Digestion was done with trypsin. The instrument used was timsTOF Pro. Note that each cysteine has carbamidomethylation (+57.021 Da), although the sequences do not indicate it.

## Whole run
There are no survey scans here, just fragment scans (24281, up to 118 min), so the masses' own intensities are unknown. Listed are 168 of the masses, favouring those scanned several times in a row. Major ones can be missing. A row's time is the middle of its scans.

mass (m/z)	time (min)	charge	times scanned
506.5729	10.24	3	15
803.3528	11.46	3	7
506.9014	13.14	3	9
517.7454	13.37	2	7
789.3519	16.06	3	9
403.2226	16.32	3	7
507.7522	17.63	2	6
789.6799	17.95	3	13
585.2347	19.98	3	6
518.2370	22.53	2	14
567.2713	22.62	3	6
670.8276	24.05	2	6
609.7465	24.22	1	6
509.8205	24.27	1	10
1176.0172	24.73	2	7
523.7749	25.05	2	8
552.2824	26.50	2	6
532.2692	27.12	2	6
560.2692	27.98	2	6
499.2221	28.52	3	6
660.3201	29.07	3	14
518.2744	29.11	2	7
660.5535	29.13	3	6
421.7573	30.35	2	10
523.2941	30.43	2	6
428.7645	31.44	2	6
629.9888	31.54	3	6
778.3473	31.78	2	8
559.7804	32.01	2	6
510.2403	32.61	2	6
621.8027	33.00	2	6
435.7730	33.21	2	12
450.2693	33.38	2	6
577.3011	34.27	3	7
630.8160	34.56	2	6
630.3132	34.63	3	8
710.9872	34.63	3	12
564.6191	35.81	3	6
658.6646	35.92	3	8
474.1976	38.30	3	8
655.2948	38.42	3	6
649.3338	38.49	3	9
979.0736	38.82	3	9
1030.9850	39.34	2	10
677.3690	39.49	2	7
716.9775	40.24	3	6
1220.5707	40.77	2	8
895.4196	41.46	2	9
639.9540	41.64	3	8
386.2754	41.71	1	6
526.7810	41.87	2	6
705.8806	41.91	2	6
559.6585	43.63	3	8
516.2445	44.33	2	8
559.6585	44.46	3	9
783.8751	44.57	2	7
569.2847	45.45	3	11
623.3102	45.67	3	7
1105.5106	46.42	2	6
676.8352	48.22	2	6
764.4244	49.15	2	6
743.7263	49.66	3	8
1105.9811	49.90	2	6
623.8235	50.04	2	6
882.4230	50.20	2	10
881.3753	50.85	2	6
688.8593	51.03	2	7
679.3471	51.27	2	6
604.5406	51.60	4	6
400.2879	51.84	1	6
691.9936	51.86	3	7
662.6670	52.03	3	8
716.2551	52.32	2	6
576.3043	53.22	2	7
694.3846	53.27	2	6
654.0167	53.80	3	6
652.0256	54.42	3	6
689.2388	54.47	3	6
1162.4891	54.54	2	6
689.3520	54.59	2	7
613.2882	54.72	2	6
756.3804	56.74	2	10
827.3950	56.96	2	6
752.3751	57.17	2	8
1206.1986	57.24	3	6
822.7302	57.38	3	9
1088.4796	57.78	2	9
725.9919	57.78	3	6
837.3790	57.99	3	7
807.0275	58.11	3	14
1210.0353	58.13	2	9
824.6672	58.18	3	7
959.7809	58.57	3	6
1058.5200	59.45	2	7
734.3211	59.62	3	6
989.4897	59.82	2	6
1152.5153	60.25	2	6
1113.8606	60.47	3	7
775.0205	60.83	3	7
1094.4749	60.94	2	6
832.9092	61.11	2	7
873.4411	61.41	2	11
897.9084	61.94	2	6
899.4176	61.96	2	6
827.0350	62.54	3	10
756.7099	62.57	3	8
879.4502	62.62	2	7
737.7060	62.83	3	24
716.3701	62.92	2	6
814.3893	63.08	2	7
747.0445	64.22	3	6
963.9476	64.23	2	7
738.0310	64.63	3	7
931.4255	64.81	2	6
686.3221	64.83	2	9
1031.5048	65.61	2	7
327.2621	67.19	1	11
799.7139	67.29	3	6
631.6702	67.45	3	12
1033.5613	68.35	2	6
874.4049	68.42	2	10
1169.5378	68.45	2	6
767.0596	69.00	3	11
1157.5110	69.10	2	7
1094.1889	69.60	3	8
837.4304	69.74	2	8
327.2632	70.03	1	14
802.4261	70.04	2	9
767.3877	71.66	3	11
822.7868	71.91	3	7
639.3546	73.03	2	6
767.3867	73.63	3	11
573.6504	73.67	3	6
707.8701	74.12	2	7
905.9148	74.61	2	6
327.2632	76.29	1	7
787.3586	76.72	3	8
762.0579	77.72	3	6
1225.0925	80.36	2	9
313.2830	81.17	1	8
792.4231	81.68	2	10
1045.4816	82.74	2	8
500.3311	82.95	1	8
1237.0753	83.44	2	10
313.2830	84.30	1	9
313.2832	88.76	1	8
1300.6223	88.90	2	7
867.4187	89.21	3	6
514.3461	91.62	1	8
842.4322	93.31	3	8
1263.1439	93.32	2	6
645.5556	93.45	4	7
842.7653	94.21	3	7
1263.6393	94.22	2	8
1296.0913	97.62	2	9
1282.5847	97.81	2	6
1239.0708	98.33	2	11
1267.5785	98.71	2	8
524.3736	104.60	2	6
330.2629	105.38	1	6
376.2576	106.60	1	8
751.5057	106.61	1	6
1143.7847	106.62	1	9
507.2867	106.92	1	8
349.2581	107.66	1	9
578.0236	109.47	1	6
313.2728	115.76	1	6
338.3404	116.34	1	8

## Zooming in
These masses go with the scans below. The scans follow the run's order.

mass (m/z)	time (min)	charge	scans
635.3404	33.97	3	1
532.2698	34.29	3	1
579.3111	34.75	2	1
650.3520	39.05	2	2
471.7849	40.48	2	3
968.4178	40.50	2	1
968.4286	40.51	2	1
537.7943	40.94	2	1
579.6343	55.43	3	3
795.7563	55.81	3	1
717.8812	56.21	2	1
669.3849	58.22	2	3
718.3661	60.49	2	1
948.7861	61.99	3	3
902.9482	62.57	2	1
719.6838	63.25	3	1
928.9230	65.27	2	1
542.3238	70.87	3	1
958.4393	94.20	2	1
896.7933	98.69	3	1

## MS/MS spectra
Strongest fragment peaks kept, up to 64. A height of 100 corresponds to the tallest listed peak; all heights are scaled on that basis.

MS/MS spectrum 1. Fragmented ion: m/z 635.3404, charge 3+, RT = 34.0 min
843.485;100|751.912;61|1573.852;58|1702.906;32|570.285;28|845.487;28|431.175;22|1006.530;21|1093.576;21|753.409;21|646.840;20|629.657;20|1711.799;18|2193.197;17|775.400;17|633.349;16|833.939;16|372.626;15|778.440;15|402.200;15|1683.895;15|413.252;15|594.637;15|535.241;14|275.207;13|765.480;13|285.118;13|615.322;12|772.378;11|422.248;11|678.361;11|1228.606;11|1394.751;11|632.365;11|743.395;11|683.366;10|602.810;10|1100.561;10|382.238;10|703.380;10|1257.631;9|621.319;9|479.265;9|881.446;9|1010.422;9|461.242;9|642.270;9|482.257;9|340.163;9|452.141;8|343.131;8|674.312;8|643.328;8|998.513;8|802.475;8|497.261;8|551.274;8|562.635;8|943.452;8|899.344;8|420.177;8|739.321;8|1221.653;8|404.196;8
Leading candidate: TTQAPIAQSYPLTEQKK - 99%
Fragment annotation:
843.485;100 (y(7))|751.912;61 (y(13)^2)|1573.852;58 (y(14))|1702.906;32 (unknown)|570.285;28 (unknown)|845.487;28 (unknown)|431.175;22 (unknown)|1006.530;21 (y(8))|1093.576;21 (y(9))|753.409;21 (unknown)|646.840;20 (y(11)^2)|629.657;20 (parent-17^3)|1711.799;18 (unknown)|2193.197;17 (unknown)|775.400;17 (unknown)|633.349;16 (y(5))|833.939;16 (unknown)|372.626;15 (unknown)|778.440;15 (y(14)-18^2)|402.200;15 (b(4))|1683.895;15 (y(15)-18)|413.252;15 (y(7)-18^2)|594.637;15 (unknown)|535.241;14 (unknown)|275.207;13 (y(2))|765.480;13 (unknown)|285.118;13 (unknown)|615.322;12 (unknown)|772.378;11 (unknown)|422.248;11 (y(7)^2)|678.361;11 (unknown)|1228.606;11 (unknown)|1394.751;11 (unknown)|632.365;11 (unknown)|743.395;11 (y(13)-17^2)|683.366;10 (b(7))|602.810;10 (y(10)-17^2)|1100.561;10 (unknown)|382.238;10 (unknown)|703.380;10 (y(12)^2)|1257.631;9 (unknown)|621.319;9 (unknown)|479.265;9 (unknown)|881.446;9 (b(9)-17)|1010.422;9 (unknown)|461.242;9 (unknown)|642.270;9 (unknown)|482.257;9 (unknown)|340.163;9 (unknown)|452.141;8 (unknown)|343.131;8 (unknown)|674.312;8 (unknown)|643.328;8 (unknown)|998.513;8 (unknown)|802.475;8 (unknown)|497.261;8 (unknown)|551.274;8 (unknown)|562.635;8 (unknown)|943.452;8 (unknown)|899.344;8 (unknown)|420.177;8 (unknown)|739.321;8 (unknown)|1221.653;8 (y(10))|404.196;8 (unknown)

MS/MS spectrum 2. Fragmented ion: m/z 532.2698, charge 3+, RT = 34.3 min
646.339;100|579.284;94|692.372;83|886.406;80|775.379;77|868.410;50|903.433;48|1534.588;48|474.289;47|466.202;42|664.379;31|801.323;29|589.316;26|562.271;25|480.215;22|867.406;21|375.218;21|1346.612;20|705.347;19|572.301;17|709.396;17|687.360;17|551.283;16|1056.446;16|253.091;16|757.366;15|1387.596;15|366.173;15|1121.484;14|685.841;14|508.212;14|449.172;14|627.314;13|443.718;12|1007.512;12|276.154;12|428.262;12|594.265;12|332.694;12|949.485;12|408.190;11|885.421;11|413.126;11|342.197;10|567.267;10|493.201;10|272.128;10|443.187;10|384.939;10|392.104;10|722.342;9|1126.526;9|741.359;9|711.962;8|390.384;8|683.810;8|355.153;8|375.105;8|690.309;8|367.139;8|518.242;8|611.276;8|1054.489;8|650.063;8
Leading candidate: VNHDLIQEGDVVEK - 99%
Fragment annotation:
646.339;100 (y(6))|579.284;94 (b(5))|692.372;83 (b(6))|886.406;80 (y(8)-17)|775.379;77 (y(7))|868.410;50 (unknown)|903.433;48 (y(8))|1534.588;48 (unknown)|474.289;47 (y(4))|466.202;42 (b(4))|664.379;31 (a(6))|801.323;29 (unknown)|589.316;26 (y(5))|562.271;25 (unknown)|480.215;22 (int(NHDL))|867.406;21 (unknown)|375.218;21 (y(3))|1346.612;20 (unknown)|705.347;19 (unknown)|572.301;17 (unknown)|709.396;17 (unknown)|687.360;17 (unknown)|551.283;16 (unknown)|1056.446;16 (unknown)|253.091;16 (int(HD))|757.366;15 (y(7)-18)|1387.596;15 (unknown)|366.173;15 (int(HDL))|1121.484;14 (unknown)|685.841;14 (unknown)|508.212;14 (unknown)|449.172;14 (b(4)-17)|627.314;13 (unknown)|443.718;12 (unknown)|1007.512;12 (unknown)|276.154;12 (y(2))|428.262;12 (unknown)|594.265;12 (unknown)|332.694;12 (unknown)|949.485;12 (unknown)|408.190;11 (unknown)|885.421;11 (y(8)-18)|413.126;11 (unknown)|342.197;10 (unknown)|567.267;10 (unknown)|493.201;10 (unknown)|272.128;10 (unknown)|443.187;10 (unknown)|384.939;10 (unknown)|392.104;10 (unknown)|722.342;9 (unknown)|1126.526;9 (unknown)|741.359;9 (unknown)|711.962;8 (unknown)|390.384;8 (unknown)|683.810;8 (unknown)|355.153;8 (unknown)|375.105;8 (unknown)|690.309;8 (unknown)|367.139;8 (unknown)|518.242;8 (unknown)|611.276;8 (unknown)|1054.489;8 (unknown)|650.063;8 (unknown)

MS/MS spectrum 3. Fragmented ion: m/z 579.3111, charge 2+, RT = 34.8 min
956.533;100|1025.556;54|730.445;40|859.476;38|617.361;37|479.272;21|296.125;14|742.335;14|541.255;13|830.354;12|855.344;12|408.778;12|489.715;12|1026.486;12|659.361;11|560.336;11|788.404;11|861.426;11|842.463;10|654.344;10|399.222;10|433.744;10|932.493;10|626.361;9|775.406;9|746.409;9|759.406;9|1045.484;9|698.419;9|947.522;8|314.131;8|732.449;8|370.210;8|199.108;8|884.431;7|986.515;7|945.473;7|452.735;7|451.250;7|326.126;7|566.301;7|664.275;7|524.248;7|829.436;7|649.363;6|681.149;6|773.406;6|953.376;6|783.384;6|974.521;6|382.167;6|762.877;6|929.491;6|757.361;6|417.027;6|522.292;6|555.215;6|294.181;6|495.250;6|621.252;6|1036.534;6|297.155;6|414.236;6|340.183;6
Leading candidate: GGSPEIGGSLVGK - 99%
Fragment annotation:
956.533;100 (y(10))|1025.556;54 (y(11)-18)|730.445;40 (y(8))|859.476;38 (y(9))|617.361;37 (y(7))|479.272;21 (unknown)|296.125;14 (int(SPE-18))|742.335;14 (b(9))|541.255;13 (b(6))|830.354;12 (unknown)|855.344;12 (unknown)|408.778;12 (unknown)|489.715;12 (unknown)|1026.486;12 (unknown)|659.361;11 (unknown)|560.336;11 (y(6))|788.404;11 (unknown)|861.426;11 (unknown)|842.463;10 (y(9)-17)|654.344;10 (unknown)|399.222;10 (unknown)|433.744;10 (unknown)|932.493;10 (unknown)|626.361;9 (unknown)|775.406;9 (unknown)|746.409;9 (unknown)|759.406;9 (unknown)|1045.484;9 (unknown)|698.419;9 (unknown)|947.522;8 (unknown)|314.131;8 (int(SPE))|732.449;8 (unknown)|370.210;8 (unknown)|199.108;8 (unknown)|884.431;7 (unknown)|986.515;7 (unknown)|945.473;7 (unknown)|452.735;7 (unknown)|451.250;7 (unknown)|326.126;7 (unknown)|566.301;7 (unknown)|664.275;7 (unknown)|524.248;7 (unknown)|829.436;7 (unknown)|649.363;6 (unknown)|681.149;6 (unknown)|773.406;6 (unknown)|953.376;6 (unknown)|783.384;6 (unknown)|974.521;6 (unknown)|382.167;6 (unknown)|762.877;6 (unknown)|929.491;6 (unknown)|757.361;6 (unknown)|417.027;6 (unknown)|522.292;6 (y(11)^2)|555.215;6 (unknown)|294.181;6 (unknown)|495.250;6 (unknown)|621.252;6 (unknown)|1036.534;6 (unknown)|297.155;6 (unknown)|414.236;6 (unknown)|340.183;6 (int(PEI))

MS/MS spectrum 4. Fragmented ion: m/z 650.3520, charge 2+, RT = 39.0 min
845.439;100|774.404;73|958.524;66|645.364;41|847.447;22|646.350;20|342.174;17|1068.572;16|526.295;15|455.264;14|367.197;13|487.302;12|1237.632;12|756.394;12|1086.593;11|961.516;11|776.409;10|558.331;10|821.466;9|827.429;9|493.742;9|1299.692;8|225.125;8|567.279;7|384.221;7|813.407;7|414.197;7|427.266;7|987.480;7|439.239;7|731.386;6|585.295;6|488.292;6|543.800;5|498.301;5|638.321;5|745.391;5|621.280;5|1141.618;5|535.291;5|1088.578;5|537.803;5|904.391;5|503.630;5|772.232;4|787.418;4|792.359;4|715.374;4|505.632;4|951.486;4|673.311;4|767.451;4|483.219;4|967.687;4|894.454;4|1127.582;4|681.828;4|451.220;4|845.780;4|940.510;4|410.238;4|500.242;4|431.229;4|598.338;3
Leading candidate: AAAQLAESAAQLR - 99%
Fragment annotation:
845.439;100 (y(8))|774.404;73 (y(7))|958.524;66 (y(9))|645.364;41 (y(6))|847.447;22 (unknown)|646.350;20 (unknown)|342.174;17 (b(4))|1068.572;16 (y(10)-18)|526.295;15 (b(6))|455.264;14 (b(5))|367.197;13 (unknown)|487.302;12 (y(4))|1237.632;12 (unknown)|756.394;12 (y(7)-18)|1086.593;11 (y(10))|961.516;11 (unknown)|776.409;10 (unknown)|558.331;10 (y(5))|821.466;9 (unknown)|827.429;9 (y(8)-18)|493.742;9 (unknown)|1299.692;8 (parent)|225.125;8 (unknown)|567.279;7 (unknown)|384.221;7 (int(AAQL))|813.407;7 (b(9))|414.197;7 (unknown)|427.266;7 (a(5))|987.480;7 (unknown)|439.239;7 (unknown)|731.386;6 (unknown)|585.295;6 (unknown)|488.292;6 (unknown)|543.800;5 (y(10)^2)|498.301;5 (a(6))|638.321;5 (b(7)-17)|745.391;5 (unknown)|621.280;5 (unknown)|1141.618;5 (unknown)|535.291;5 (y(10)-17^2)|1088.578;5 (unknown)|537.803;5 (unknown)|904.391;5 (unknown)|503.630;5 (unknown)|772.232;4 (unknown)|787.418;4 (unknown)|792.359;4 (unknown)|715.374;4 (unknown)|505.632;4 (unknown)|951.486;4 (unknown)|673.311;4 (unknown)|767.451;4 (unknown)|483.219;4 (unknown)|967.687;4 (unknown)|894.454;4 (unknown)|1127.582;4 (unknown)|681.828;4 (unknown)|451.220;4 (unknown)|845.780;4 (unknown)|940.510;4 (y(9)-18)|410.238;4 (unknown)|500.242;4 (unknown)|431.229;4 (unknown)|598.338;3 (unknown)

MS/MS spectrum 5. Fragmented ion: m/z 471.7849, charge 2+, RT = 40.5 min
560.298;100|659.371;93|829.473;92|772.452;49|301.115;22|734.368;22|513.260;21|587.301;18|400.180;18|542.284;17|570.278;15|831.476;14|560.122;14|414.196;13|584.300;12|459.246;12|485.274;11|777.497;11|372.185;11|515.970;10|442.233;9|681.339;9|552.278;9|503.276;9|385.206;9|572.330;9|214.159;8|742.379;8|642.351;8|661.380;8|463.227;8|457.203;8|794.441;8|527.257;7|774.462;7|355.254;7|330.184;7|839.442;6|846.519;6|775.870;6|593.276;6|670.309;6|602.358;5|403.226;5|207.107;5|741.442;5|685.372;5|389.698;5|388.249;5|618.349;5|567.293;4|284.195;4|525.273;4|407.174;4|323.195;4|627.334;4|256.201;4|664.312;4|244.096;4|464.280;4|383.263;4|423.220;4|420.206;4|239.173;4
Leading candidate: LGLVGDQIK - 99%
Fragment annotation:
560.298;100 (y(5))|659.371;93 (y(6))|829.473;92 (y(8))|772.452;49 (y(7))|301.115;22 (int(GDQ))|734.368;22 (unknown)|513.260;21 (unknown)|587.301;18 (unknown)|400.180;18 (int(VGDQ))|542.284;17 (y(5)-18)|570.278;15 (unknown)|831.476;14 (unknown)|560.122;14 (unknown)|414.196;13 (int(GDQI))|584.300;12 (unknown)|459.246;12 (unknown)|485.274;11 (y(4)-18)|777.497;11 (unknown)|372.185;11 (unknown)|515.970;10 (unknown)|442.233;9 (unknown)|681.339;9 (unknown)|552.278;9 (unknown)|503.276;9 (y(4))|385.206;9 (int(LVGD))|572.330;9 (unknown)|214.159;8 (unknown)|742.379;8 (unknown)|642.351;8 (y(6)-17)|661.380;8 (unknown)|463.227;8 (unknown)|457.203;8 (unknown)|794.441;8 (unknown)|527.257;7 (unknown)|774.462;7 (unknown)|355.254;7 (unknown)|330.184;7 (y(6)^2)|839.442;6 (unknown)|846.519;6 (unknown)|775.870;6 (unknown)|593.276;6 (unknown)|670.309;6 (unknown)|602.358;5 (unknown)|403.226;5 (unknown)|207.107;5 (unknown)|741.442;5 (unknown)|685.372;5 (unknown)|389.698;5 (unknown)|388.249;5 (y(3))|618.349;5 (unknown)|567.293;4 (unknown)|284.195;4 (b(3))|525.273;4 (unknown)|407.174;4 (unknown)|323.195;4 (unknown)|627.334;4 (unknown)|256.201;4 (a(3))|664.312;4 (unknown)|244.096;4 (unknown)|464.280;4 (unknown)|383.263;4 (b(4))|423.220;4 (unknown)|420.206;4 (unknown)|239.173;4 (unknown)

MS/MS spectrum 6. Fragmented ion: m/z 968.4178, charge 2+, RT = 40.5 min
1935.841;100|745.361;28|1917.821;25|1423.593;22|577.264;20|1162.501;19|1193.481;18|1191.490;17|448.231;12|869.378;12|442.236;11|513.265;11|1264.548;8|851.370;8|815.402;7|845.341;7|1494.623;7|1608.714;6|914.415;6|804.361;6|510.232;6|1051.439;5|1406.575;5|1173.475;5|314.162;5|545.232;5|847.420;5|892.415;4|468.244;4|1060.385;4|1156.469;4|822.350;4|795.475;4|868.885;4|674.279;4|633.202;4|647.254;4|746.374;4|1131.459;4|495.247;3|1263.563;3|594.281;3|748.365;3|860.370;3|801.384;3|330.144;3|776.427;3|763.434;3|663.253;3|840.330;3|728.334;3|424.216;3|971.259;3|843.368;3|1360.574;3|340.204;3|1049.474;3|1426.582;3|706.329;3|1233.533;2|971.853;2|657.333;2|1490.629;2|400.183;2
Leading candidate: GAAEIACTNDSTPAELCR - 90%
Fragment annotation:
1935.841;100 (parent)|745.361;28 (y(6))|1917.821;25 (unknown)|1423.593;22 (y(12))|577.264;20 (unknown)|1162.501;19 (y(10))|1193.481;18 (unknown)|1191.490;17 (b(12))|448.231;12 (y(3))|869.378;12 (unknown)|442.236;11 (b(5))|513.265;11 (b(6))|1264.548;8 (unknown)|851.370;8 (unknown)|815.402;7 (unknown)|845.341;7 (unknown)|1494.623;7 (y(13))|1608.714;6 (unknown)|914.415;6 (unknown)|804.361;6 (y(14)^2)|510.232;6 (unknown)|1051.439;5 (unknown)|1406.575;5 (y(12)-17)|1173.475;5 (b(12)-18)|314.162;5 (unknown)|545.232;5 (unknown)|847.420;5 (unknown)|892.415;4 (unknown)|468.244;4 (unknown)|1060.385;4 (unknown)|1156.469;4 (unknown)|822.350;4 (unknown)|795.475;4 (unknown)|868.885;4 (y(15)^2)|674.279;4 (unknown)|633.202;4 (unknown)|647.254;4 (unknown)|746.374;4 (unknown)|1131.459;4 (unknown)|495.247;3 (b(6)-18)|1263.563;3 (y(11))|594.281;3 (unknown)|748.365;3 (unknown)|860.370;3 (y(15)-17^2)|801.384;3 (unknown)|330.144;3 (unknown)|776.427;3 (unknown)|763.434;3 (unknown)|663.253;3 (unknown)|840.330;3 (unknown)|728.334;3 (y(6)-17)|424.216;3 (b(5)-18)|971.259;3 (unknown)|843.368;3 (unknown)|1360.574;3 (unknown)|340.204;3 (unknown)|1049.474;3 (unknown)|1426.582;3 (unknown)|706.329;3 (unknown)|1233.533;2 (unknown)|971.853;2 (unknown)|657.333;2 (unknown)|1490.629;2 (unknown)|400.183;2 (unknown)

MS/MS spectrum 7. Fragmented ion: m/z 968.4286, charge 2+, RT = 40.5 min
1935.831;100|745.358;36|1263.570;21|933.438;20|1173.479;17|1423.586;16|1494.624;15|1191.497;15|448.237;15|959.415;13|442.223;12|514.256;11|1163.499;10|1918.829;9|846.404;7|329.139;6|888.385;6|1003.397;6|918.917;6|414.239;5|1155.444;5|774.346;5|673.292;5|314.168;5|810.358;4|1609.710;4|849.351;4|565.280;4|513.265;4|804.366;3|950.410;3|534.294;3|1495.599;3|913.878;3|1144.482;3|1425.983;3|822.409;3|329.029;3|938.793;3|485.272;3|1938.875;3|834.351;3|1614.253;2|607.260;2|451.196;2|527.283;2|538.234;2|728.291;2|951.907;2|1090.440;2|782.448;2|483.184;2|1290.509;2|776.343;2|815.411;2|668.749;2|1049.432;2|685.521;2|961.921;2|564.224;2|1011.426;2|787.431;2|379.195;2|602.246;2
The same precursor as scan 6 and at about the same time. The peaks in common include scan 6's b(6), b(12), y(3), y(6), y(11), y(12), y(13) and y(14)^2.
Leading candidate: GAAEIACTNDSTPAELCR - 99%
Fragment annotation:
1935.831;100 (parent)|745.358;36 (y(6))|1263.570;21 (y(11))|933.438;20 (y(8))|1173.479;17 (b(12)-18)|1423.586;16 (y(12))|1494.624;15 (y(13))|1191.497;15 (b(12))|448.237;15 (y(3))|959.415;13 (parent-18^2)|442.223;12 (b(5))|514.256;11 (unknown)|1163.499;10 (a(12))|1918.829;9 (unknown)|846.404;7 (y(7))|329.139;6 (b(4))|888.385;6 (b(9))|1003.397;6 (b(10))|918.917;6 (unknown)|414.239;5 (unknown)|1155.444;5 (unknown)|774.346;5 (b(8))|673.292;5 (b(7))|314.168;5 (int(AEI))|810.358;4 (unknown)|1609.710;4 (unknown)|849.351;4 (unknown)|565.280;4 (unknown)|513.265;4 (b(6))|804.366;3 (y(14)^2)|950.410;3 (unknown)|534.294;3 (unknown)|1495.599;3 (unknown)|913.878;3 (unknown)|1144.482;3 (y(10)-18)|1425.983;3 (unknown)|822.409;3 (unknown)|329.029;3 (unknown)|938.793;3 (unknown)|485.272;3 (a(6))|1938.875;3 (unknown)|834.351;3 (unknown)|1614.253;2 (unknown)|607.260;2 (unknown)|451.196;2 (unknown)|527.283;2 (unknown)|538.234;2 (unknown)|728.291;2 (unknown)|951.907;2 (unknown)|1090.440;2 (b(11))|782.448;2 (unknown)|483.184;2 (unknown)|1290.509;2 (unknown)|776.343;2 (unknown)|815.411;2 (unknown)|668.749;2 (unknown)|1049.432;2 (unknown)|685.521;2 (unknown)|961.921;2 (unknown)|564.224;2 (unknown)|1011.426;2 (unknown)|787.431;2 (unknown)|379.195;2 (unknown)|602.246;2 (unknown)

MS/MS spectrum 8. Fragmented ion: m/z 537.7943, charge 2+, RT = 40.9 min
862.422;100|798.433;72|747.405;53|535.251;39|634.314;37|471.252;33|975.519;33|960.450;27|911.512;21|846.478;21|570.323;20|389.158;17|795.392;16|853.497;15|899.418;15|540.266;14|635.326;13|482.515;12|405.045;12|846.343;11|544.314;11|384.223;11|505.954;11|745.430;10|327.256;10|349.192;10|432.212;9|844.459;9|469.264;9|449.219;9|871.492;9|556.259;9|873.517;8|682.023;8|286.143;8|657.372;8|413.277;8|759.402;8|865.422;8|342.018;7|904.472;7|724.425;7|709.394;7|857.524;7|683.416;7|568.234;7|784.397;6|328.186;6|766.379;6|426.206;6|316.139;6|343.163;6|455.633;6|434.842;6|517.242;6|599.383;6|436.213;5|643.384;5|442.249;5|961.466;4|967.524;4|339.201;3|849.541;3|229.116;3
Leading candidate: VLDLVSPM[Oxidation]GK - 99%
Fragment annotation:
862.422;100 (y(8))|798.433;72 (y(8)-64)|747.405;53 (y(7))|535.251;39 (y(5))|634.314;37 (y(6))|471.252;33 (y(5)-64)|975.519;33 (y(9))|960.450;27 (unknown)|911.512;21 (y(9)-64)|846.478;21 (unknown)|570.323;20 (y(6)-64)|389.158;17 (unknown)|795.392;16 (unknown)|853.497;15 (unknown)|899.418;15 (unknown)|540.266;14 (unknown)|635.326;13 (unknown)|482.515;12 (unknown)|405.045;12 (unknown)|846.343;11 (unknown)|544.314;11 (unknown)|384.223;11 (y(4)-64)|505.954;11 (unknown)|745.430;10 (unknown)|327.256;10 (unknown)|349.192;10 (unknown)|432.212;9 (unknown)|844.459;9 (unknown)|469.264;9 (unknown)|449.219;9 (unknown)|871.492;9 (unknown)|556.259;9 (unknown)|873.517;8 (unknown)|682.023;8 (unknown)|286.143;8 (unknown)|657.372;8 (unknown)|413.277;8 (unknown)|759.402;8 (unknown)|865.422;8 (unknown)|342.018;7 (unknown)|904.472;7 (unknown)|724.425;7 (b(7))|709.394;7 (unknown)|857.524;7 (unknown)|683.416;7 (unknown)|568.234;7 (unknown)|784.397;6 (unknown)|328.186;6 (b(3))|766.379;6 (unknown)|426.206;6 (unknown)|316.139;6 (unknown)|343.163;6 (unknown)|455.633;6 (unknown)|434.842;6 (unknown)|517.242;6 (y(5)-18)|599.383;6 (unknown)|436.213;5 (unknown)|643.384;5 (unknown)|442.249;5 (unknown)|961.466;4 (unknown)|967.524;4 (unknown)|339.201;3 (unknown)|849.541;3 (unknown)|229.116;3 (unknown)

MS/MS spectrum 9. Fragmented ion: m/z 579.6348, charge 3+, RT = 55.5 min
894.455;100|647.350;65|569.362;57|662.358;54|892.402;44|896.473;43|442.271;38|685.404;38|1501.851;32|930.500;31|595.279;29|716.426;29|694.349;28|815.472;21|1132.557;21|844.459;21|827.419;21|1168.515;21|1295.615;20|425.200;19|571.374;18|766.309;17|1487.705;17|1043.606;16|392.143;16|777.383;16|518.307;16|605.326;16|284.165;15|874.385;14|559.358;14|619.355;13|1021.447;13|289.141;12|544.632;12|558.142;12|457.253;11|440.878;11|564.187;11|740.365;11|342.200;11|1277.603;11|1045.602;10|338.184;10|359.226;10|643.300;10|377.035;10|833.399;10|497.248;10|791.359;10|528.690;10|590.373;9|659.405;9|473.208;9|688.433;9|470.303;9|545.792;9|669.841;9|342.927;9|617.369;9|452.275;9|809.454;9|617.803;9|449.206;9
Leading candidate: unknown

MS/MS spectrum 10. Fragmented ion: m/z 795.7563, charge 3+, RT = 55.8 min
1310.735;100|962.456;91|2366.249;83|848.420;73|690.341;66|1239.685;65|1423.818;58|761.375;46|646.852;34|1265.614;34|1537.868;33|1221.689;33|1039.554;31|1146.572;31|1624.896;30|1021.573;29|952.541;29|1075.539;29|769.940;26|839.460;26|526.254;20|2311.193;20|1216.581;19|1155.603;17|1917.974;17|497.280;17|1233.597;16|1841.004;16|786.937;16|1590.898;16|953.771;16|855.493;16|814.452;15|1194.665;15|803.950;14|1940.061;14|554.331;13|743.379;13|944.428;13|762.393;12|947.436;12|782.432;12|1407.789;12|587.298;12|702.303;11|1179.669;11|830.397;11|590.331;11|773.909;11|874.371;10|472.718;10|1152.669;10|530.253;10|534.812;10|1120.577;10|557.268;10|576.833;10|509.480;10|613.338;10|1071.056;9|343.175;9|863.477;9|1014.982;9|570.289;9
Leading candidate: VKLEPTNGISISAINSAGSGENVK - 90%
Fragment annotation:
1310.735;100 (b(13))|962.456;91 (y(10))|2366.249;83 (unknown)|848.420;73 (y(9))|690.341;66 (y(7))|1239.685;65 (b(12))|1423.818;58 (b(14))|761.375;46 (y(8))|646.852;34 (b(13)-18^2)|1265.614;34 (unknown)|1537.868;33 (b(15))|1221.689;33 (b(12)-18)|1039.554;31 (unknown)|1146.572;31 (y(12))|1624.896;30 (b(16))|1021.573;29 (b(10)-18)|952.541;29 (b(9))|1075.539;29 (y(11))|769.940;26 (unknown)|839.460;26 (b(8))|526.254;20 (unknown)|2311.193;20 (unknown)|1216.581;19 (y(13)-17)|1155.603;17 (unknown)|1917.974;17 (unknown)|497.280;17 (unknown)|1233.597;16 (y(13))|1841.004;16 (unknown)|786.937;16 (unknown)|1590.898;16 (unknown)|953.771;16 (unknown)|855.493;16 (unknown)|814.452;15 (unknown)|1194.665;15 (unknown)|803.950;14 (b(16)-18^2)|1940.061;14 (unknown)|554.331;13 (unknown)|743.379;13 (y(8)-18)|944.428;13 (y(10)-18)|762.393;12 (unknown)|947.436;12 (unknown)|782.432;12 (b(7))|1407.789;12 (unknown)|587.298;12 (unknown)|702.303;11 (unknown)|1179.669;11 (unknown)|830.397;11 (y(9)-18)|590.331;11 (unknown)|773.909;11 (y(16)^2)|874.371;10 (unknown)|472.718;10 (y(10)-18^2)|1152.669;10 (b(11))|530.253;10 (unknown)|534.812;10 (unknown)|1120.577;10 (unknown)|557.268;10 (unknown)|576.833;10 (b(11)^2)|509.480;10 (unknown)|613.338;10 (unknown)|1071.056;9 (y(22)-17^2)|343.175;9 (unknown)|863.477;9 (unknown)|1014.982;9 (unknown)|570.289;9 (int(PTNGIS))

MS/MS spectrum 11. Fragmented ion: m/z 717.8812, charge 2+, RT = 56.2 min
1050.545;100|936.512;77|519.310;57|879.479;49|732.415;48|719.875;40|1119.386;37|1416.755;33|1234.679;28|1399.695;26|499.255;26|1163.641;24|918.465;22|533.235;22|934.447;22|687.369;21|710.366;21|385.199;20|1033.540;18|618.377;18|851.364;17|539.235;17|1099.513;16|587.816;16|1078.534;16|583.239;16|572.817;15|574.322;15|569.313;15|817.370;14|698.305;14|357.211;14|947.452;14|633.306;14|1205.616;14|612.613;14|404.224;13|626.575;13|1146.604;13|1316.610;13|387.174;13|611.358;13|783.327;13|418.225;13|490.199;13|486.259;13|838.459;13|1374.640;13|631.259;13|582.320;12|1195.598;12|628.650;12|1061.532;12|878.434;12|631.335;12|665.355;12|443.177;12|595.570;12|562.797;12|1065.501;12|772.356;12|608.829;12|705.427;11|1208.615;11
Leading candidate: AEALNGFNVTIASK - 99%
Fragment annotation:
1050.545;100 (y(10))|936.512;77 (y(9))|519.310;57 (y(5))|879.479;49 (y(8))|732.415;48 (y(7))|719.875;40 (unknown)|1119.386;37 (unknown)|1416.755;33 (unknown)|1234.679;28 (y(12))|1399.695;26 (unknown)|499.255;26 (b(5))|1163.641;24 (y(11))|918.465;22 (unknown)|533.235;22 (unknown)|934.447;22 (unknown)|687.369;21 (unknown)|710.366;21 (unknown)|385.199;20 (b(4))|1033.540;18 (y(10)-17)|618.377;18 (y(6))|851.364;17 (unknown)|539.235;17 (b(6)-17)|1099.513;16 (unknown)|587.816;16 (unknown)|1078.534;16 (unknown)|583.239;16 (unknown)|572.817;15 (unknown)|574.322;15 (unknown)|569.313;15 (unknown)|817.370;14 (b(8))|698.305;14 (unknown)|357.211;14 (a(4))|947.452;14 (unknown)|633.306;14 (unknown)|1205.616;14 (unknown)|612.613;14 (unknown)|404.224;13 (unknown)|626.575;13 (unknown)|1146.604;13 (y(11)-17)|1316.610;13 (unknown)|387.174;13 (unknown)|611.358;13 (unknown)|783.327;13 (unknown)|418.225;13 (unknown)|490.199;13 (unknown)|486.259;13 (unknown)|838.459;13 (unknown)|1374.640;13 (unknown)|631.259;13 (unknown)|582.320;12 (y(11)^2)|1195.598;12 (unknown)|628.650;12 (unknown)|1061.532;12 (unknown)|878.434;12 (unknown)|631.335;12 (unknown)|665.355;12 (unknown)|443.177;12 (unknown)|595.570;12 (unknown)|562.797;12 (unknown)|1065.501;12 (unknown)|772.356;12 (unknown)|608.829;12 (y(12)-18^2)|705.427;11 (unknown)|1208.615;11 (unknown)

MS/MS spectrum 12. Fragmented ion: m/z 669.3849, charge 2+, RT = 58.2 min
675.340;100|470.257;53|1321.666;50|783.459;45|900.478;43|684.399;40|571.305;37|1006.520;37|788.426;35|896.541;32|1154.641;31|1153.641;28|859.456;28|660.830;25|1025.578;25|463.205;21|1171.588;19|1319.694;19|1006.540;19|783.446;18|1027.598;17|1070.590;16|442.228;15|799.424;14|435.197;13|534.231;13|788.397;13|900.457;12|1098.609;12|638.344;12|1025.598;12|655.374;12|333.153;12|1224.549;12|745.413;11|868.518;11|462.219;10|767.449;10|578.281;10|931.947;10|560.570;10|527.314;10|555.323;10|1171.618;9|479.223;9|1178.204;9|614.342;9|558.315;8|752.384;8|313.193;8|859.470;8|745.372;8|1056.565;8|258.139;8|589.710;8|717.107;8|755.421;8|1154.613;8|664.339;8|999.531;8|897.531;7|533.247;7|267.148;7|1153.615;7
Leading candidate: ALGAEIVLTPPEK - 99%
Fragment annotation:
675.340;100 (unknown)|470.257;53 (y(4))|1321.666;50 (unknown)|783.459;45 (y(7))|900.478;43 (unknown)|684.399;40 (y(6))|571.305;37 (y(5))|1006.520;37 (unknown)|788.426;35 (unknown)|896.541;32 (y(8))|1154.641;31 (y(11) 13C)|1153.641;28 (y(11))|859.456;28 (unknown)|660.830;25 (unknown)|1025.578;25 (y(9))|463.205;21 (unknown)|1171.588;19 (unknown)|1319.694;19 (unknown)|1006.540;19 (unknown)|783.446;18 (unknown)|1027.598;17 (unknown)|1070.590;16 (unknown)|442.228;15 (b(5))|799.424;14 (unknown)|435.197;13 (unknown)|534.231;13 (unknown)|788.397;13 (unknown)|900.457;12 (unknown)|1098.609;12 (unknown)|638.344;12 (unknown)|1025.598;12 (unknown)|655.374;12 (unknown)|333.153;12 (unknown)|1224.549;12 (unknown)|745.413;11 (unknown)|868.518;11 (b(9))|462.219;10 (unknown)|767.449;10 (unknown)|578.281;10 (unknown)|931.947;10 (unknown)|560.570;10 (unknown)|527.314;10 (a(6))|555.323;10 (b(6))|1171.618;9 (unknown)|479.223;9 (unknown)|1178.204;9 (unknown)|614.342;9 (unknown)|558.315;8 (unknown)|752.384;8 (unknown)|313.193;8 (b(4))|859.470;8 (unknown)|745.372;8 (unknown)|1056.565;8 (unknown)|258.139;8 (unknown)|589.710;8 (unknown)|717.107;8 (unknown)|755.421;8 (unknown)|1154.613;8 (unknown)|664.339;8 (unknown)|999.531;8 (unknown)|897.531;7 (unknown)|533.247;7 (unknown)|267.148;7 (unknown)|1153.615;7 (unknown)

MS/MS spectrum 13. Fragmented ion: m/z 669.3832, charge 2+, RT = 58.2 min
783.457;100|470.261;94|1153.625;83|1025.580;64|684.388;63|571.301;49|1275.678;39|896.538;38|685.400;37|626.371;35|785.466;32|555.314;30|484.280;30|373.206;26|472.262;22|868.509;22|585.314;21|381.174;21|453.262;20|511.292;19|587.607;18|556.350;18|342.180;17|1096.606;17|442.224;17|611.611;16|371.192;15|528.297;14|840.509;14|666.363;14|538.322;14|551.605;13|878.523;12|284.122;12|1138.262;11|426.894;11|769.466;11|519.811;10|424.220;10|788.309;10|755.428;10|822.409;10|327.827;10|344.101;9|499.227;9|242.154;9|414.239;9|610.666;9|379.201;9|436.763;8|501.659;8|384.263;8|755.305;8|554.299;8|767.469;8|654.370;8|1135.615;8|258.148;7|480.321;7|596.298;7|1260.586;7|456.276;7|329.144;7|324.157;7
The same precursor as scan 12 and at about the same time. The peaks in common include scan 12's b(9), y(4), y(5), y(6), y(7), y(8), y(9) and y(11).
Leading candidate: ALGAEIVLTPPEK - 99%
Fragment annotation:
783.457;100 (y(7))|470.261;94 (y(4))|1153.625;83 (y(11))|1025.580;64 (y(9))|684.388;63 (y(6))|571.301;49 (y(5))|1275.678;39 (unknown)|896.538;38 (y(8))|685.400;37 (unknown)|626.371;35 (unknown)|785.466;32 (unknown)|555.314;30 (b(6))|484.280;30 (unknown)|373.206;26 (y(3))|472.262;22 (unknown)|868.509;22 (b(9))|585.314;21 (unknown)|381.174;21 (unknown)|453.262;20 (unknown)|511.292;19 (unknown)|587.607;18 (unknown)|556.350;18 (unknown)|342.180;17 (unknown)|1096.606;17 (y(10))|442.224;17 (b(5))|611.611;16 (unknown)|371.192;15 (int(LGAE))|528.297;14 (unknown)|840.509;14 (a(9))|666.363;14 (unknown)|538.322;14 (unknown)|551.605;13 (unknown)|878.523;12 (y(8)-18)|284.122;12 (unknown)|1138.262;11 (unknown)|426.894;11 (unknown)|769.466;11 (unknown)|519.811;10 (unknown)|424.220;10 (b(5)-18)|788.309;10 (unknown)|755.428;10 (unknown)|822.409;10 (unknown)|327.827;10 (unknown)|344.101;9 (unknown)|499.227;9 (unknown)|242.154;9 (b(3))|414.239;9 (unknown)|610.666;9 (unknown)|379.201;9 (unknown)|436.763;8 (unknown)|501.659;8 (unknown)|384.263;8 (unknown)|755.305;8 (unknown)|554.299;8 (unknown)|767.469;8 (b(8))|654.370;8 (b(7))|1135.615;8 (y(11)-18)|258.148;7 (y(2)-18)|480.321;7 (unknown)|596.298;7 (unknown)|1260.586;7 (unknown)|456.276;7 (unknown)|329.144;7 (unknown)|324.157;7 (unknown)

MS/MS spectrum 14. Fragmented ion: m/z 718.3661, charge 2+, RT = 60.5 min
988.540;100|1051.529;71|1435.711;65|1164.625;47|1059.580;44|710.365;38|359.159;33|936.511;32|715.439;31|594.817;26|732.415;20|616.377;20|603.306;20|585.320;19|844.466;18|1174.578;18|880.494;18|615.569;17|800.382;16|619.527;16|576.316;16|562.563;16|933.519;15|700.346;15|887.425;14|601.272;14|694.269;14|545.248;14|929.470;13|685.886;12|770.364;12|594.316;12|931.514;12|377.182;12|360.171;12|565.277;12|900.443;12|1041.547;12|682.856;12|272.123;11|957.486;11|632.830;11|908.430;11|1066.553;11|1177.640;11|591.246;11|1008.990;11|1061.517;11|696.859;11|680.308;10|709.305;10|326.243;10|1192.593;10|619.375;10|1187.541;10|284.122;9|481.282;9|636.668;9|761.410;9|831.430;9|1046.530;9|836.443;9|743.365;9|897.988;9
Compared with scan 11, the neutral mass is about 0.97 Da heavier. Recurring here: that scan's y(7) and y(9). Shifted by that mass: scan 11's y(10) to 1051.529, y(11) to 1164.625.
Leading candidate: AEALN[Deamidated]GFNVTIASK - 70%
Fragment annotation:
988.540;100 (unknown)|1051.529;71 (y(10))|1435.711;65 (unknown)|1164.625;47 (y(11))|1059.580;44 (unknown)|710.365;38 (unknown)|359.159;33 (unknown)|936.511;32 (y(9))|715.439;31 (unknown)|594.817;26 (unknown)|732.415;20 (y(7))|616.377;20 (unknown)|603.306;20 (unknown)|585.320;19 (unknown)|844.466;18 (unknown)|1174.578;18 (unknown)|880.494;18 (unknown)|615.569;17 (unknown)|800.382;16 (unknown)|619.527;16 (unknown)|576.316;16 (unknown)|562.563;16 (unknown)|933.519;15 (unknown)|700.346;15 (unknown)|887.425;14 (unknown)|601.272;14 (unknown)|694.269;14 (unknown)|545.248;14 (unknown)|929.470;13 (unknown)|685.886;12 (unknown)|770.364;12 (unknown)|594.316;12 (unknown)|931.514;12 (unknown)|377.182;12 (unknown)|360.171;12 (unknown)|565.277;12 (unknown)|900.443;12 (unknown)|1041.547;12 (unknown)|682.856;12 (y(13)^2)|272.123;11 (b(3))|957.486;11 (unknown)|632.830;11 (unknown)|908.430;11 (unknown)|1066.553;11 (unknown)|1177.640;11 (unknown)|591.246;11 (unknown)|1008.990;11 (unknown)|1061.517;11 (unknown)|696.859;11 (unknown)|680.308;10 (unknown)|709.305;10 (unknown)|326.243;10 (unknown)|1192.593;10 (unknown)|619.375;10 (unknown)|1187.541;10 (unknown)|284.122;9 (unknown)|481.282;9 (unknown)|636.668;9 (unknown)|761.410;9 (unknown)|831.430;9 (unknown)|1046.530;9 (unknown)|836.443;9 (unknown)|743.365;9 (unknown)|897.988;9 (unknown)

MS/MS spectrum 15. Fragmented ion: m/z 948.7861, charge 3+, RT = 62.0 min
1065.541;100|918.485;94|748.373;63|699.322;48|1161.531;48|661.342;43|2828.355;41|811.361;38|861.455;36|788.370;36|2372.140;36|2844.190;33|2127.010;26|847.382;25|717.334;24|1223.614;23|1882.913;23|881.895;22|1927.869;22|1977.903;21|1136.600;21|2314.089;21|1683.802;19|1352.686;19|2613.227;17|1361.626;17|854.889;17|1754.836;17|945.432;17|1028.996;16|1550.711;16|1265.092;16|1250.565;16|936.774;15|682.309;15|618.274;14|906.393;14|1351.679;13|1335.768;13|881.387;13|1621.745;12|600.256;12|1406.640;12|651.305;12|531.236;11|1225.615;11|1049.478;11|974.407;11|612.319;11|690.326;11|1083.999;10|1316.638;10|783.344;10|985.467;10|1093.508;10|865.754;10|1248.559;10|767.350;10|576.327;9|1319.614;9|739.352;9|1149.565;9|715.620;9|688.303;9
Leading candidate: DVTGTGSVASSQASASSGASAFGLSSENAIK - 99%
Fragment annotation:
1065.541;100 (y(10))|918.485;94 (y(9))|748.373;63 (y(7))|699.322;48 (b(8)-18)|1161.531;48 (b(13))|661.342;43 (y(6))|2828.355;41 (unknown)|811.361;38 (unknown)|861.455;36 (y(8))|788.370;36 (b(9))|2372.140;36 (unknown)|2844.190;33 (unknown)|2127.010;26 (unknown)|847.382;25 (unknown)|717.334;24 (b(8))|1223.614;23 (y(12))|1882.913;23 (y(20))|881.895;22 (unknown)|1927.869;22 (unknown)|1977.903;21 (unknown)|1136.600;21 (y(11))|2314.089;21 (y(25))|1683.802;19 (y(18))|1352.686;19 (y(14) 13C)|2613.227;17 (y(29)-17)|1361.626;17 (unknown)|854.889;17 (unknown)|1754.836;17 (y(19))|945.432;17 (unknown)|1028.996;16 (y(22)^2)|1550.711;16 (b(18))|1265.092;16 (y(28)^2)|1250.565;16 (unknown)|936.774;15 (unknown)|682.309;15 (unknown)|618.274;14 (b(7))|906.393;14 (unknown)|1351.679;13 (y(14))|1335.768;13 (unknown)|881.387;13 (unknown)|1621.745;12 (b(19))|600.256;12 (b(7)-18)|1406.640;12 (b(16))|651.305;12 (unknown)|531.236;11 (b(6))|1225.615;11 (unknown)|1049.478;11 (unknown)|974.407;11 (unknown)|612.319;11 (y(12)^2)|690.326;11 (unknown)|1083.999;10 (unknown)|1316.638;10 (unknown)|783.344;10 (unknown)|985.467;10 (y(21)^2)|1093.508;10 (unknown)|865.754;10 (unknown)|1248.559;10 (b(14))|767.350;10 (unknown)|576.327;9 (unknown)|1319.614;9 (b(15))|739.352;9 (unknown)|1149.565;9 (unknown)|715.620;9 (unknown)|688.303;9 (unknown)

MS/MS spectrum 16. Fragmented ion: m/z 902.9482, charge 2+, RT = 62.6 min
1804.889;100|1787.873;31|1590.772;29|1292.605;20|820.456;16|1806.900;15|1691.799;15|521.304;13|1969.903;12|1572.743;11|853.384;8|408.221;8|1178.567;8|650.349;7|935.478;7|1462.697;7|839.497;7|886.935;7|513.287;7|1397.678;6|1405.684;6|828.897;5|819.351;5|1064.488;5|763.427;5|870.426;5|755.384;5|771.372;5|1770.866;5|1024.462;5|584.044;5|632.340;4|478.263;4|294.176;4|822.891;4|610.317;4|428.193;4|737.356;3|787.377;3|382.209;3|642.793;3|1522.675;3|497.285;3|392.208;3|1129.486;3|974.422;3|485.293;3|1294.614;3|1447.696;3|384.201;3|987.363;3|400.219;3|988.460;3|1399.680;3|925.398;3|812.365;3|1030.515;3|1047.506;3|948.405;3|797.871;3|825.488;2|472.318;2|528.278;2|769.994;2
Leading candidate: ITQGLNNEDGLELNFK - 99%
Fragment annotation:
1804.889;100 (parent)|1787.873;31 (unknown)|1590.772;29 (y(14))|1292.605;20 (y(11))|820.456;16 (y(7))|1806.900;15 (unknown)|1691.799;15 (y(15))|521.304;13 (y(4))|1969.903;12 (unknown)|1572.743;11 (y(14)-18)|853.384;8 (b(8)-17)|408.221;8 (y(3))|1178.567;8 (y(10))|650.349;7 (y(5))|935.478;7 (y(8))|1462.697;7 (y(13))|839.497;7 (unknown)|886.935;7 (unknown)|513.287;7 (unknown)|1397.678;6 (b(13))|1405.684;6 (y(12))|828.897;5 (unknown)|819.351;5 (unknown)|1064.488;5 (unknown)|763.427;5 (y(6))|870.426;5 (b(8))|755.384;5 (unknown)|771.372;5 (unknown)|1770.866;5 (unknown)|1024.462;5 (b(10)-18)|584.044;5 (unknown)|632.340;4 (y(5)-18)|478.263;4 (unknown)|294.176;4 (y(2))|822.891;4 (unknown)|610.317;4 (b(6)-17)|428.193;4 (unknown)|737.356;3 (unknown)|787.377;3 (y(14)-17^2)|382.209;3 (b(4)-18)|642.793;3 (unknown)|1522.675;3 (unknown)|497.285;3 (unknown)|392.208;3 (unknown)|1129.486;3 (unknown)|974.422;3 (unknown)|485.293;3 (unknown)|1294.614;3 (unknown)|1447.696;3 (unknown)|384.201;3 (unknown)|987.363;3 (unknown)|400.219;3 (b(4))|988.460;3 (unknown)|1399.680;3 (unknown)|925.398;3 (unknown)|812.365;3 (unknown)|1030.515;3 (unknown)|1047.506;3 (y(9)-17)|948.405;3 (unknown)|797.871;3 (unknown)|825.488;2 (unknown)|472.318;2 (unknown)|528.278;2 (unknown)|769.994;2 (unknown)

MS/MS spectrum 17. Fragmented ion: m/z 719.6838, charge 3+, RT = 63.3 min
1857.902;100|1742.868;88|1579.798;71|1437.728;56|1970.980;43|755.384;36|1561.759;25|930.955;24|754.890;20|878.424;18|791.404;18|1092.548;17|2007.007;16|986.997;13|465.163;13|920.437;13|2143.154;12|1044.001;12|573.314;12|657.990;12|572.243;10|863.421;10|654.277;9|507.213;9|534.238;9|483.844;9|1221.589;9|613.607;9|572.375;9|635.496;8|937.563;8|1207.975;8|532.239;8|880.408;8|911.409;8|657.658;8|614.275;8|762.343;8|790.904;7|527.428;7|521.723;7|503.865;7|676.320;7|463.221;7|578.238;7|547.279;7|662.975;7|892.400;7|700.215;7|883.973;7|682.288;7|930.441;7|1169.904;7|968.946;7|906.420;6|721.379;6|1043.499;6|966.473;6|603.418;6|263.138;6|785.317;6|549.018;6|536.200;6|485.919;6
Leading candidate: ADIDYAAYEAHTTYGVIGVK - 90%
Fragment annotation:
1857.902;100 (y(17))|1742.868;88 (y(16))|1579.798;71 (y(15))|1437.728;56 (y(13))|1970.980;43 (y(18))|755.384;36 (unknown)|1561.759;25 (unknown)|930.955;24 (unknown)|754.890;20 (y(14)^2)|878.424;18 (unknown)|791.404;18 (unknown)|1092.548;17 (unknown)|2007.007;16 (unknown)|986.997;13 (unknown)|465.163;13 (unknown)|920.437;13 (y(17)-18^2)|2143.154;12 (unknown)|1044.001;12 (y(19)^2 13C)|573.314;12 (y(11)^2)|657.990;12 (unknown)|572.243;10 (unknown)|863.421;10 (y(16)-17^2)|654.277;9 (unknown)|507.213;9 (unknown)|534.238;9 (unknown)|483.844;9 (unknown)|1221.589;9 (unknown)|613.607;9 (unknown)|572.375;9 (y(6))|635.496;8 (unknown)|937.563;8 (unknown)|1207.975;8 (unknown)|532.239;8 (unknown)|880.408;8 (unknown)|911.409;8 (unknown)|657.658;8 (unknown)|614.275;8 (unknown)|762.343;8 (unknown)|790.904;7 (unknown)|527.428;7 (unknown)|521.723;7 (unknown)|503.865;7 (unknown)|676.320;7 (unknown)|463.221;7 (unknown)|578.238;7 (b(5))|547.279;7 (unknown)|662.975;7 (unknown)|892.400;7 (unknown)|700.215;7 (unknown)|883.973;7 (unknown)|682.288;7 (unknown)|930.441;7 (unknown)|1169.904;7 (unknown)|968.946;7 (unknown)|906.420;6 (unknown)|721.379;6 (unknown)|1043.499;6 (y(19)^2)|966.473;6 (unknown)|603.418;6 (unknown)|263.138;6 (unknown)|785.317;6 (unknown)|549.018;6 (unknown)|536.200;6 (unknown)|485.919;6 (unknown)

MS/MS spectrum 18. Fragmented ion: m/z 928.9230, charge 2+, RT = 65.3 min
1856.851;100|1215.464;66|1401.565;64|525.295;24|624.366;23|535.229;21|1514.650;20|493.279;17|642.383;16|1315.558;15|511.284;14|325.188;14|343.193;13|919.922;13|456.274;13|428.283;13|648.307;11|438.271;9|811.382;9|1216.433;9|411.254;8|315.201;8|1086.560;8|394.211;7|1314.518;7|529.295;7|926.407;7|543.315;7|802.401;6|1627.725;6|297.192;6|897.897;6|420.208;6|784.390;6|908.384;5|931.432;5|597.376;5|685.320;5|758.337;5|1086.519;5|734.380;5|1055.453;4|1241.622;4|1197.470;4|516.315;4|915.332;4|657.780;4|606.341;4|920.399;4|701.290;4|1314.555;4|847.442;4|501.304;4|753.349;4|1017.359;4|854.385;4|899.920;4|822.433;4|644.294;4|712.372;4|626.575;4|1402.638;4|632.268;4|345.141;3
Leading candidate: AGTLISVCEDYLDESGK - 99%
Fragment annotation:
1856.851;100 (parent)|1215.464;66 (y(10))|1401.565;64 (y(12))|525.295;24 (b(6)-18)|624.366;23 (b(7)-18)|535.229;21 (y(5))|1514.650;20 (y(13))|493.279;17 (unknown)|642.383;16 (b(7))|1315.558;15 (unknown)|511.284;14 (unknown)|325.188;14 (b(4)-18)|343.193;13 (b(4))|919.922;13 (parent-18^2)|456.274;13 (b(5))|428.283;13 (a(5))|648.307;11 (y(6))|438.271;9 (b(5)-18)|811.382;9 (y(7))|1216.433;9 (unknown)|411.254;8 (unknown)|315.201;8 (a(4))|1086.560;8 (unknown)|394.211;7 (unknown)|1314.518;7 (unknown)|529.295;7 (unknown)|926.407;7 (y(8))|543.315;7 (b(6))|802.401;6 (b(8))|1627.725;6 (y(14))|297.192;6 (unknown)|897.897;6 (unknown)|420.208;6 (y(4))|784.390;6 (b(8)-18)|908.384;5 (y(8)-18)|931.432;5 (b(9))|597.376;5 (unknown)|685.320;5 (unknown)|758.337;5 (unknown)|1086.519;5 (unknown)|734.380;5 (unknown)|1055.453;4 (y(9))|1241.622;4 (unknown)|1197.470;4 (y(10)-18)|516.315;4 (unknown)|915.332;4 (unknown)|657.780;4 (y(11)^2)|606.341;4 (unknown)|920.399;4 (parent-17^2)|701.290;4 (y(12)^2)|1314.555;4 (y(11))|847.442;4 (unknown)|501.304;4 (unknown)|753.349;4 (unknown)|1017.359;4 (unknown)|854.385;4 (unknown)|899.920;4 (unknown)|822.433;4 (unknown)|644.294;4 (unknown)|712.372;4 (unknown)|626.575;4 (unknown)|1402.638;4 (unknown)|632.268;4 (unknown)|345.141;3 (unknown)

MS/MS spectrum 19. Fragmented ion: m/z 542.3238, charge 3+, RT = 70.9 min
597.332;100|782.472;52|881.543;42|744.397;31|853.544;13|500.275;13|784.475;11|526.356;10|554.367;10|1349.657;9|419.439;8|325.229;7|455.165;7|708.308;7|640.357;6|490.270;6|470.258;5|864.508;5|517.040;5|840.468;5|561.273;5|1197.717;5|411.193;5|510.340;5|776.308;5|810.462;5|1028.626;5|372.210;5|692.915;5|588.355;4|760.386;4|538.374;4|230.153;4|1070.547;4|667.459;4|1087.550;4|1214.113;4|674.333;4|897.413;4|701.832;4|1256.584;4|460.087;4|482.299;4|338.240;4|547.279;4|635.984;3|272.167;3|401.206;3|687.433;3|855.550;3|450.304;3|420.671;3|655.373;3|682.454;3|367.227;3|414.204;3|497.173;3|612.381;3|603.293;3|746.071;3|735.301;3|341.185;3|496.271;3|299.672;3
Leading candidate: KLLGAAIDVFPVEPR - 90%
Fragment annotation:
597.332;100 (y(5))|782.472;52 (b(8))|881.543;42 (b(9))|744.397;31 (y(6))|853.544;13 (a(9))|500.275;13 (y(4))|784.475;11 (unknown)|526.356;10 (unknown)|554.367;10 (b(6))|1349.657;9 (unknown)|419.439;8 (unknown)|325.229;7 (b(7)-18^2)|455.165;7 (unknown)|708.308;7 (unknown)|640.357;6 (unknown)|490.270;6 (unknown)|470.258;5 (unknown)|864.508;5 (b(9)-17)|517.040;5 (unknown)|840.468;5 (unknown)|561.273;5 (unknown)|1197.717;5 (unknown)|411.193;5 (unknown)|510.340;5 (unknown)|776.308;5 (unknown)|810.462;5 (unknown)|1028.626;5 (b(10))|372.210;5 (unknown)|692.915;5 (unknown)|588.355;4 (unknown)|760.386;4 (unknown)|538.374;4 (unknown)|230.153;4 (unknown)|1070.547;4 (unknown)|667.459;4 (b(7))|1087.550;4 (unknown)|1214.113;4 (unknown)|674.333;4 (unknown)|897.413;4 (unknown)|701.832;4 (unknown)|1256.584;4 (unknown)|460.087;4 (unknown)|482.299;4 (unknown)|338.240;4 (b(3)-17)|547.279;4 (unknown)|635.984;3 (unknown)|272.167;3 (y(2))|401.206;3 (y(3))|687.433;3 (unknown)|855.550;3 (unknown)|450.304;3 (unknown)|420.671;3 (unknown)|655.373;3 (unknown)|682.454;3 (unknown)|367.227;3 (unknown)|414.204;3 (unknown)|497.173;3 (unknown)|612.381;3 (unknown)|603.293;3 (unknown)|746.071;3 (unknown)|735.301;3 (unknown)|341.185;3 (unknown)|496.271;3 (unknown)|299.672;3 (unknown)

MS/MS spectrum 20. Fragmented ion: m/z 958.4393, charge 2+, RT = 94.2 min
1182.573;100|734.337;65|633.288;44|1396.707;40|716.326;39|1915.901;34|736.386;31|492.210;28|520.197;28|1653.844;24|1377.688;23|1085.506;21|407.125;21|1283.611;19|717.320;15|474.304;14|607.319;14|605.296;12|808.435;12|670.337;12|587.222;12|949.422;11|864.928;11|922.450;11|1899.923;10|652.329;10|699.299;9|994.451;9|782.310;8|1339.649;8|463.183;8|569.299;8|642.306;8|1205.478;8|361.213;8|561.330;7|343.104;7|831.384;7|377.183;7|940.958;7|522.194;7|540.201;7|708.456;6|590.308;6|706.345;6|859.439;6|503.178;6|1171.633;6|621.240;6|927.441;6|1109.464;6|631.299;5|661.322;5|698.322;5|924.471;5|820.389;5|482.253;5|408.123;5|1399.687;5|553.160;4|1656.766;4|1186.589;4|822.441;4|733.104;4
Leading candidate: DM[Oxidation]SGILTPYDAFDLVSR - 90%
Fragment annotation:
1182.573;100 (y(10))|734.337;65 (b(7))|633.288;44 (b(6))|1396.707;40 (y(12))|716.326;39 (b(7)-18)|1915.901;34 (parent)|736.386;31 (y(6))|492.210;28 (a(5))|520.197;28 (b(5))|1653.844;24 (y(15))|1377.688;23 (unknown)|1085.506;21 (y(9))|407.125;21 (b(4))|1283.611;19 (y(11))|717.320;15 (unknown)|474.304;14 (y(4))|607.319;14 (unknown)|605.296;12 (unknown)|808.435;12 (unknown)|670.337;12 (b(7)-64)|587.222;12 (unknown)|949.422;11 (unknown)|864.928;11 (unknown)|922.450;11 (y(8))|1899.923;10 (unknown)|652.329;10 (unknown)|699.299;9 (unknown)|994.451;9 (b(9))|782.310;8 (unknown)|1339.649;8 (unknown)|463.183;8 (unknown)|569.299;8 (unknown)|642.306;8 (y(11)^2)|1205.478;8 (unknown)|361.213;8 (y(3))|561.330;7 (unknown)|343.104;7 (unknown)|831.384;7 (b(8))|377.183;7 (unknown)|940.958;7 (unknown)|522.194;7 (unknown)|540.201;7 (unknown)|708.456;6 (unknown)|590.308;6 (unknown)|706.345;6 (unknown)|859.439;6 (unknown)|503.178;6 (unknown)|1171.633;6 (unknown)|621.240;6 (unknown)|927.441;6 (unknown)|1109.464;6 (b(10))|631.299;5 (unknown)|661.322;5 (unknown)|698.322;5 (unknown)|924.471;5 (unknown)|820.389;5 (unknown)|482.253;5 (unknown)|408.123;5 (unknown)|1399.687;5 (unknown)|553.160;4 (unknown)|1656.766;4 (unknown)|1186.589;4 (unknown)|822.441;4 (unknown)|733.104;4 (unknown)

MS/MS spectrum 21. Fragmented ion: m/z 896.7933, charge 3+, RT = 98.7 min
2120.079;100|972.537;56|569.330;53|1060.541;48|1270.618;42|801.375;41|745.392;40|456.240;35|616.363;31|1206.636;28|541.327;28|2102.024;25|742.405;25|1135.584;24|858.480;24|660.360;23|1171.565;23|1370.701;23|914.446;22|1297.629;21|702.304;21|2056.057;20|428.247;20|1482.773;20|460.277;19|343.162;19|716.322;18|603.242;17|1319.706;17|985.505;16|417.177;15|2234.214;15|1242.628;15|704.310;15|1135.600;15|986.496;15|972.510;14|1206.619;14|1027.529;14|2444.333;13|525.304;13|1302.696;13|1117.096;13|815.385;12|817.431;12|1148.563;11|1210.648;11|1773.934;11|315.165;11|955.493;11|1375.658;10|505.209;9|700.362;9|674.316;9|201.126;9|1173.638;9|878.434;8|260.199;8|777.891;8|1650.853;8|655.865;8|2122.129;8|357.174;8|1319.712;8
Leading candidate: DGAVLLPM[Oxidation]TAGEVVLAYNLEGVAELK - 90%
Fragment annotation:
2120.079;100 (y(20))|972.537;56 (y(9))|569.330;53 (b(6))|1060.541;48 (y(20)^2)|1270.618;42 (b(13))|801.375;41 (unknown)|745.392;40 (unknown)|456.240;35 (b(5))|616.363;31 (y(6))|1206.636;28 (y(11))|541.327;28 (y(5)-18)|2102.024;25 (unknown)|742.405;25 (unknown)|1135.584;24 (unknown)|858.480;24 (y(8))|660.360;23 (y(12)^2)|1171.565;23 (b(12))|1370.701;23 (unknown)|914.446;22 (unknown)|1297.629;21 (unknown)|702.304;21 (unknown)|2056.057;20 (b(20)-17)|428.247;20 (a(5))|1482.773;20 (b(15))|460.277;19 (y(4))|343.162;19 (b(4))|716.322;18 (unknown)|603.242;17 (int(PM[Oxidation]TAGE))|1319.706;17 (unknown)|985.505;16 (b(10))|417.177;15 (int(PM[Oxidation]TA))|2234.214;15 (unknown)|1242.628;15 (unknown)|704.310;15 (unknown)|1135.600;15 (y(10))|986.496;15 (unknown)|972.510;14 (unknown)|1206.619;14 (unknown)|1027.529;14 (unknown)|2444.333;13 (unknown)|525.304;13 (unknown)|1302.696;13 (y(12)-17)|1117.096;13 (y(21)^2)|815.385;12 (unknown)|817.431;12 (unknown)|1148.563;11 (unknown)|1210.648;11 (unknown)|1773.934;11 (unknown)|315.165;11 (a(4))|955.493;11 (y(9)-17)|1375.658;10 (unknown)|505.209;9 (unknown)|700.362;9 (unknown)|674.316;9 (unknown)|201.126;9 (unknown)|1173.638;9 (y(22)^2)|878.434;8 (unknown)|260.199;8 (y(2))|777.891;8 (unknown)|1650.853;8 (unknown)|655.865;8 (unknown)|2122.129;8 (unknown)|357.174;8 (int(NLE))|1319.712;8 (y(12))

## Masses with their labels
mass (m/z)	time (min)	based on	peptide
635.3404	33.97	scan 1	TTQAPIAQSYPLTEQKK
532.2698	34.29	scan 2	VNHDLIQEGDVVEK
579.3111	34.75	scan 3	GGSPEIGGSLVGK
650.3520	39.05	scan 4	AAAQLAESAAQLR
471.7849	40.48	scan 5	LGLVGDQIK
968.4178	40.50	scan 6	GAAEIACTNDSTPAELCR
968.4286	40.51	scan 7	GAAEIACTNDSTPAELCR
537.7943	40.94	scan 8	VLDLVSPM[Oxidation]GK
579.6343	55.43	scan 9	unknown
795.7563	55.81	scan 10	VKLEPTNGISISAINSAGSGENVK
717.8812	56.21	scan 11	AEALNGFNVTIASK
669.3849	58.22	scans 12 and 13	ALGAEIVLTPPEK
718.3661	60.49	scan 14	AEALN[Deamidated]GFNVTIASK (uncertain)
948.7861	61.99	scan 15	DVTGTGSVASSQASASSGASAFGLSSENAIK
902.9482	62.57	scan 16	ITQGLNNEDGLELNFK
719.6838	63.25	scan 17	ADIDYAAYEAHTTYGVIGVK
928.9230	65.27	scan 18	AGTLISVCEDYLDESGK
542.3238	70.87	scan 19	KLLGAAIDVFPVEPR
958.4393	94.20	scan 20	DM[Oxidation]SGILTPYDAFDLVSR
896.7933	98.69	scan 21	DGAVLLPM[Oxidation]TAGEVVLAYNLEGVAELK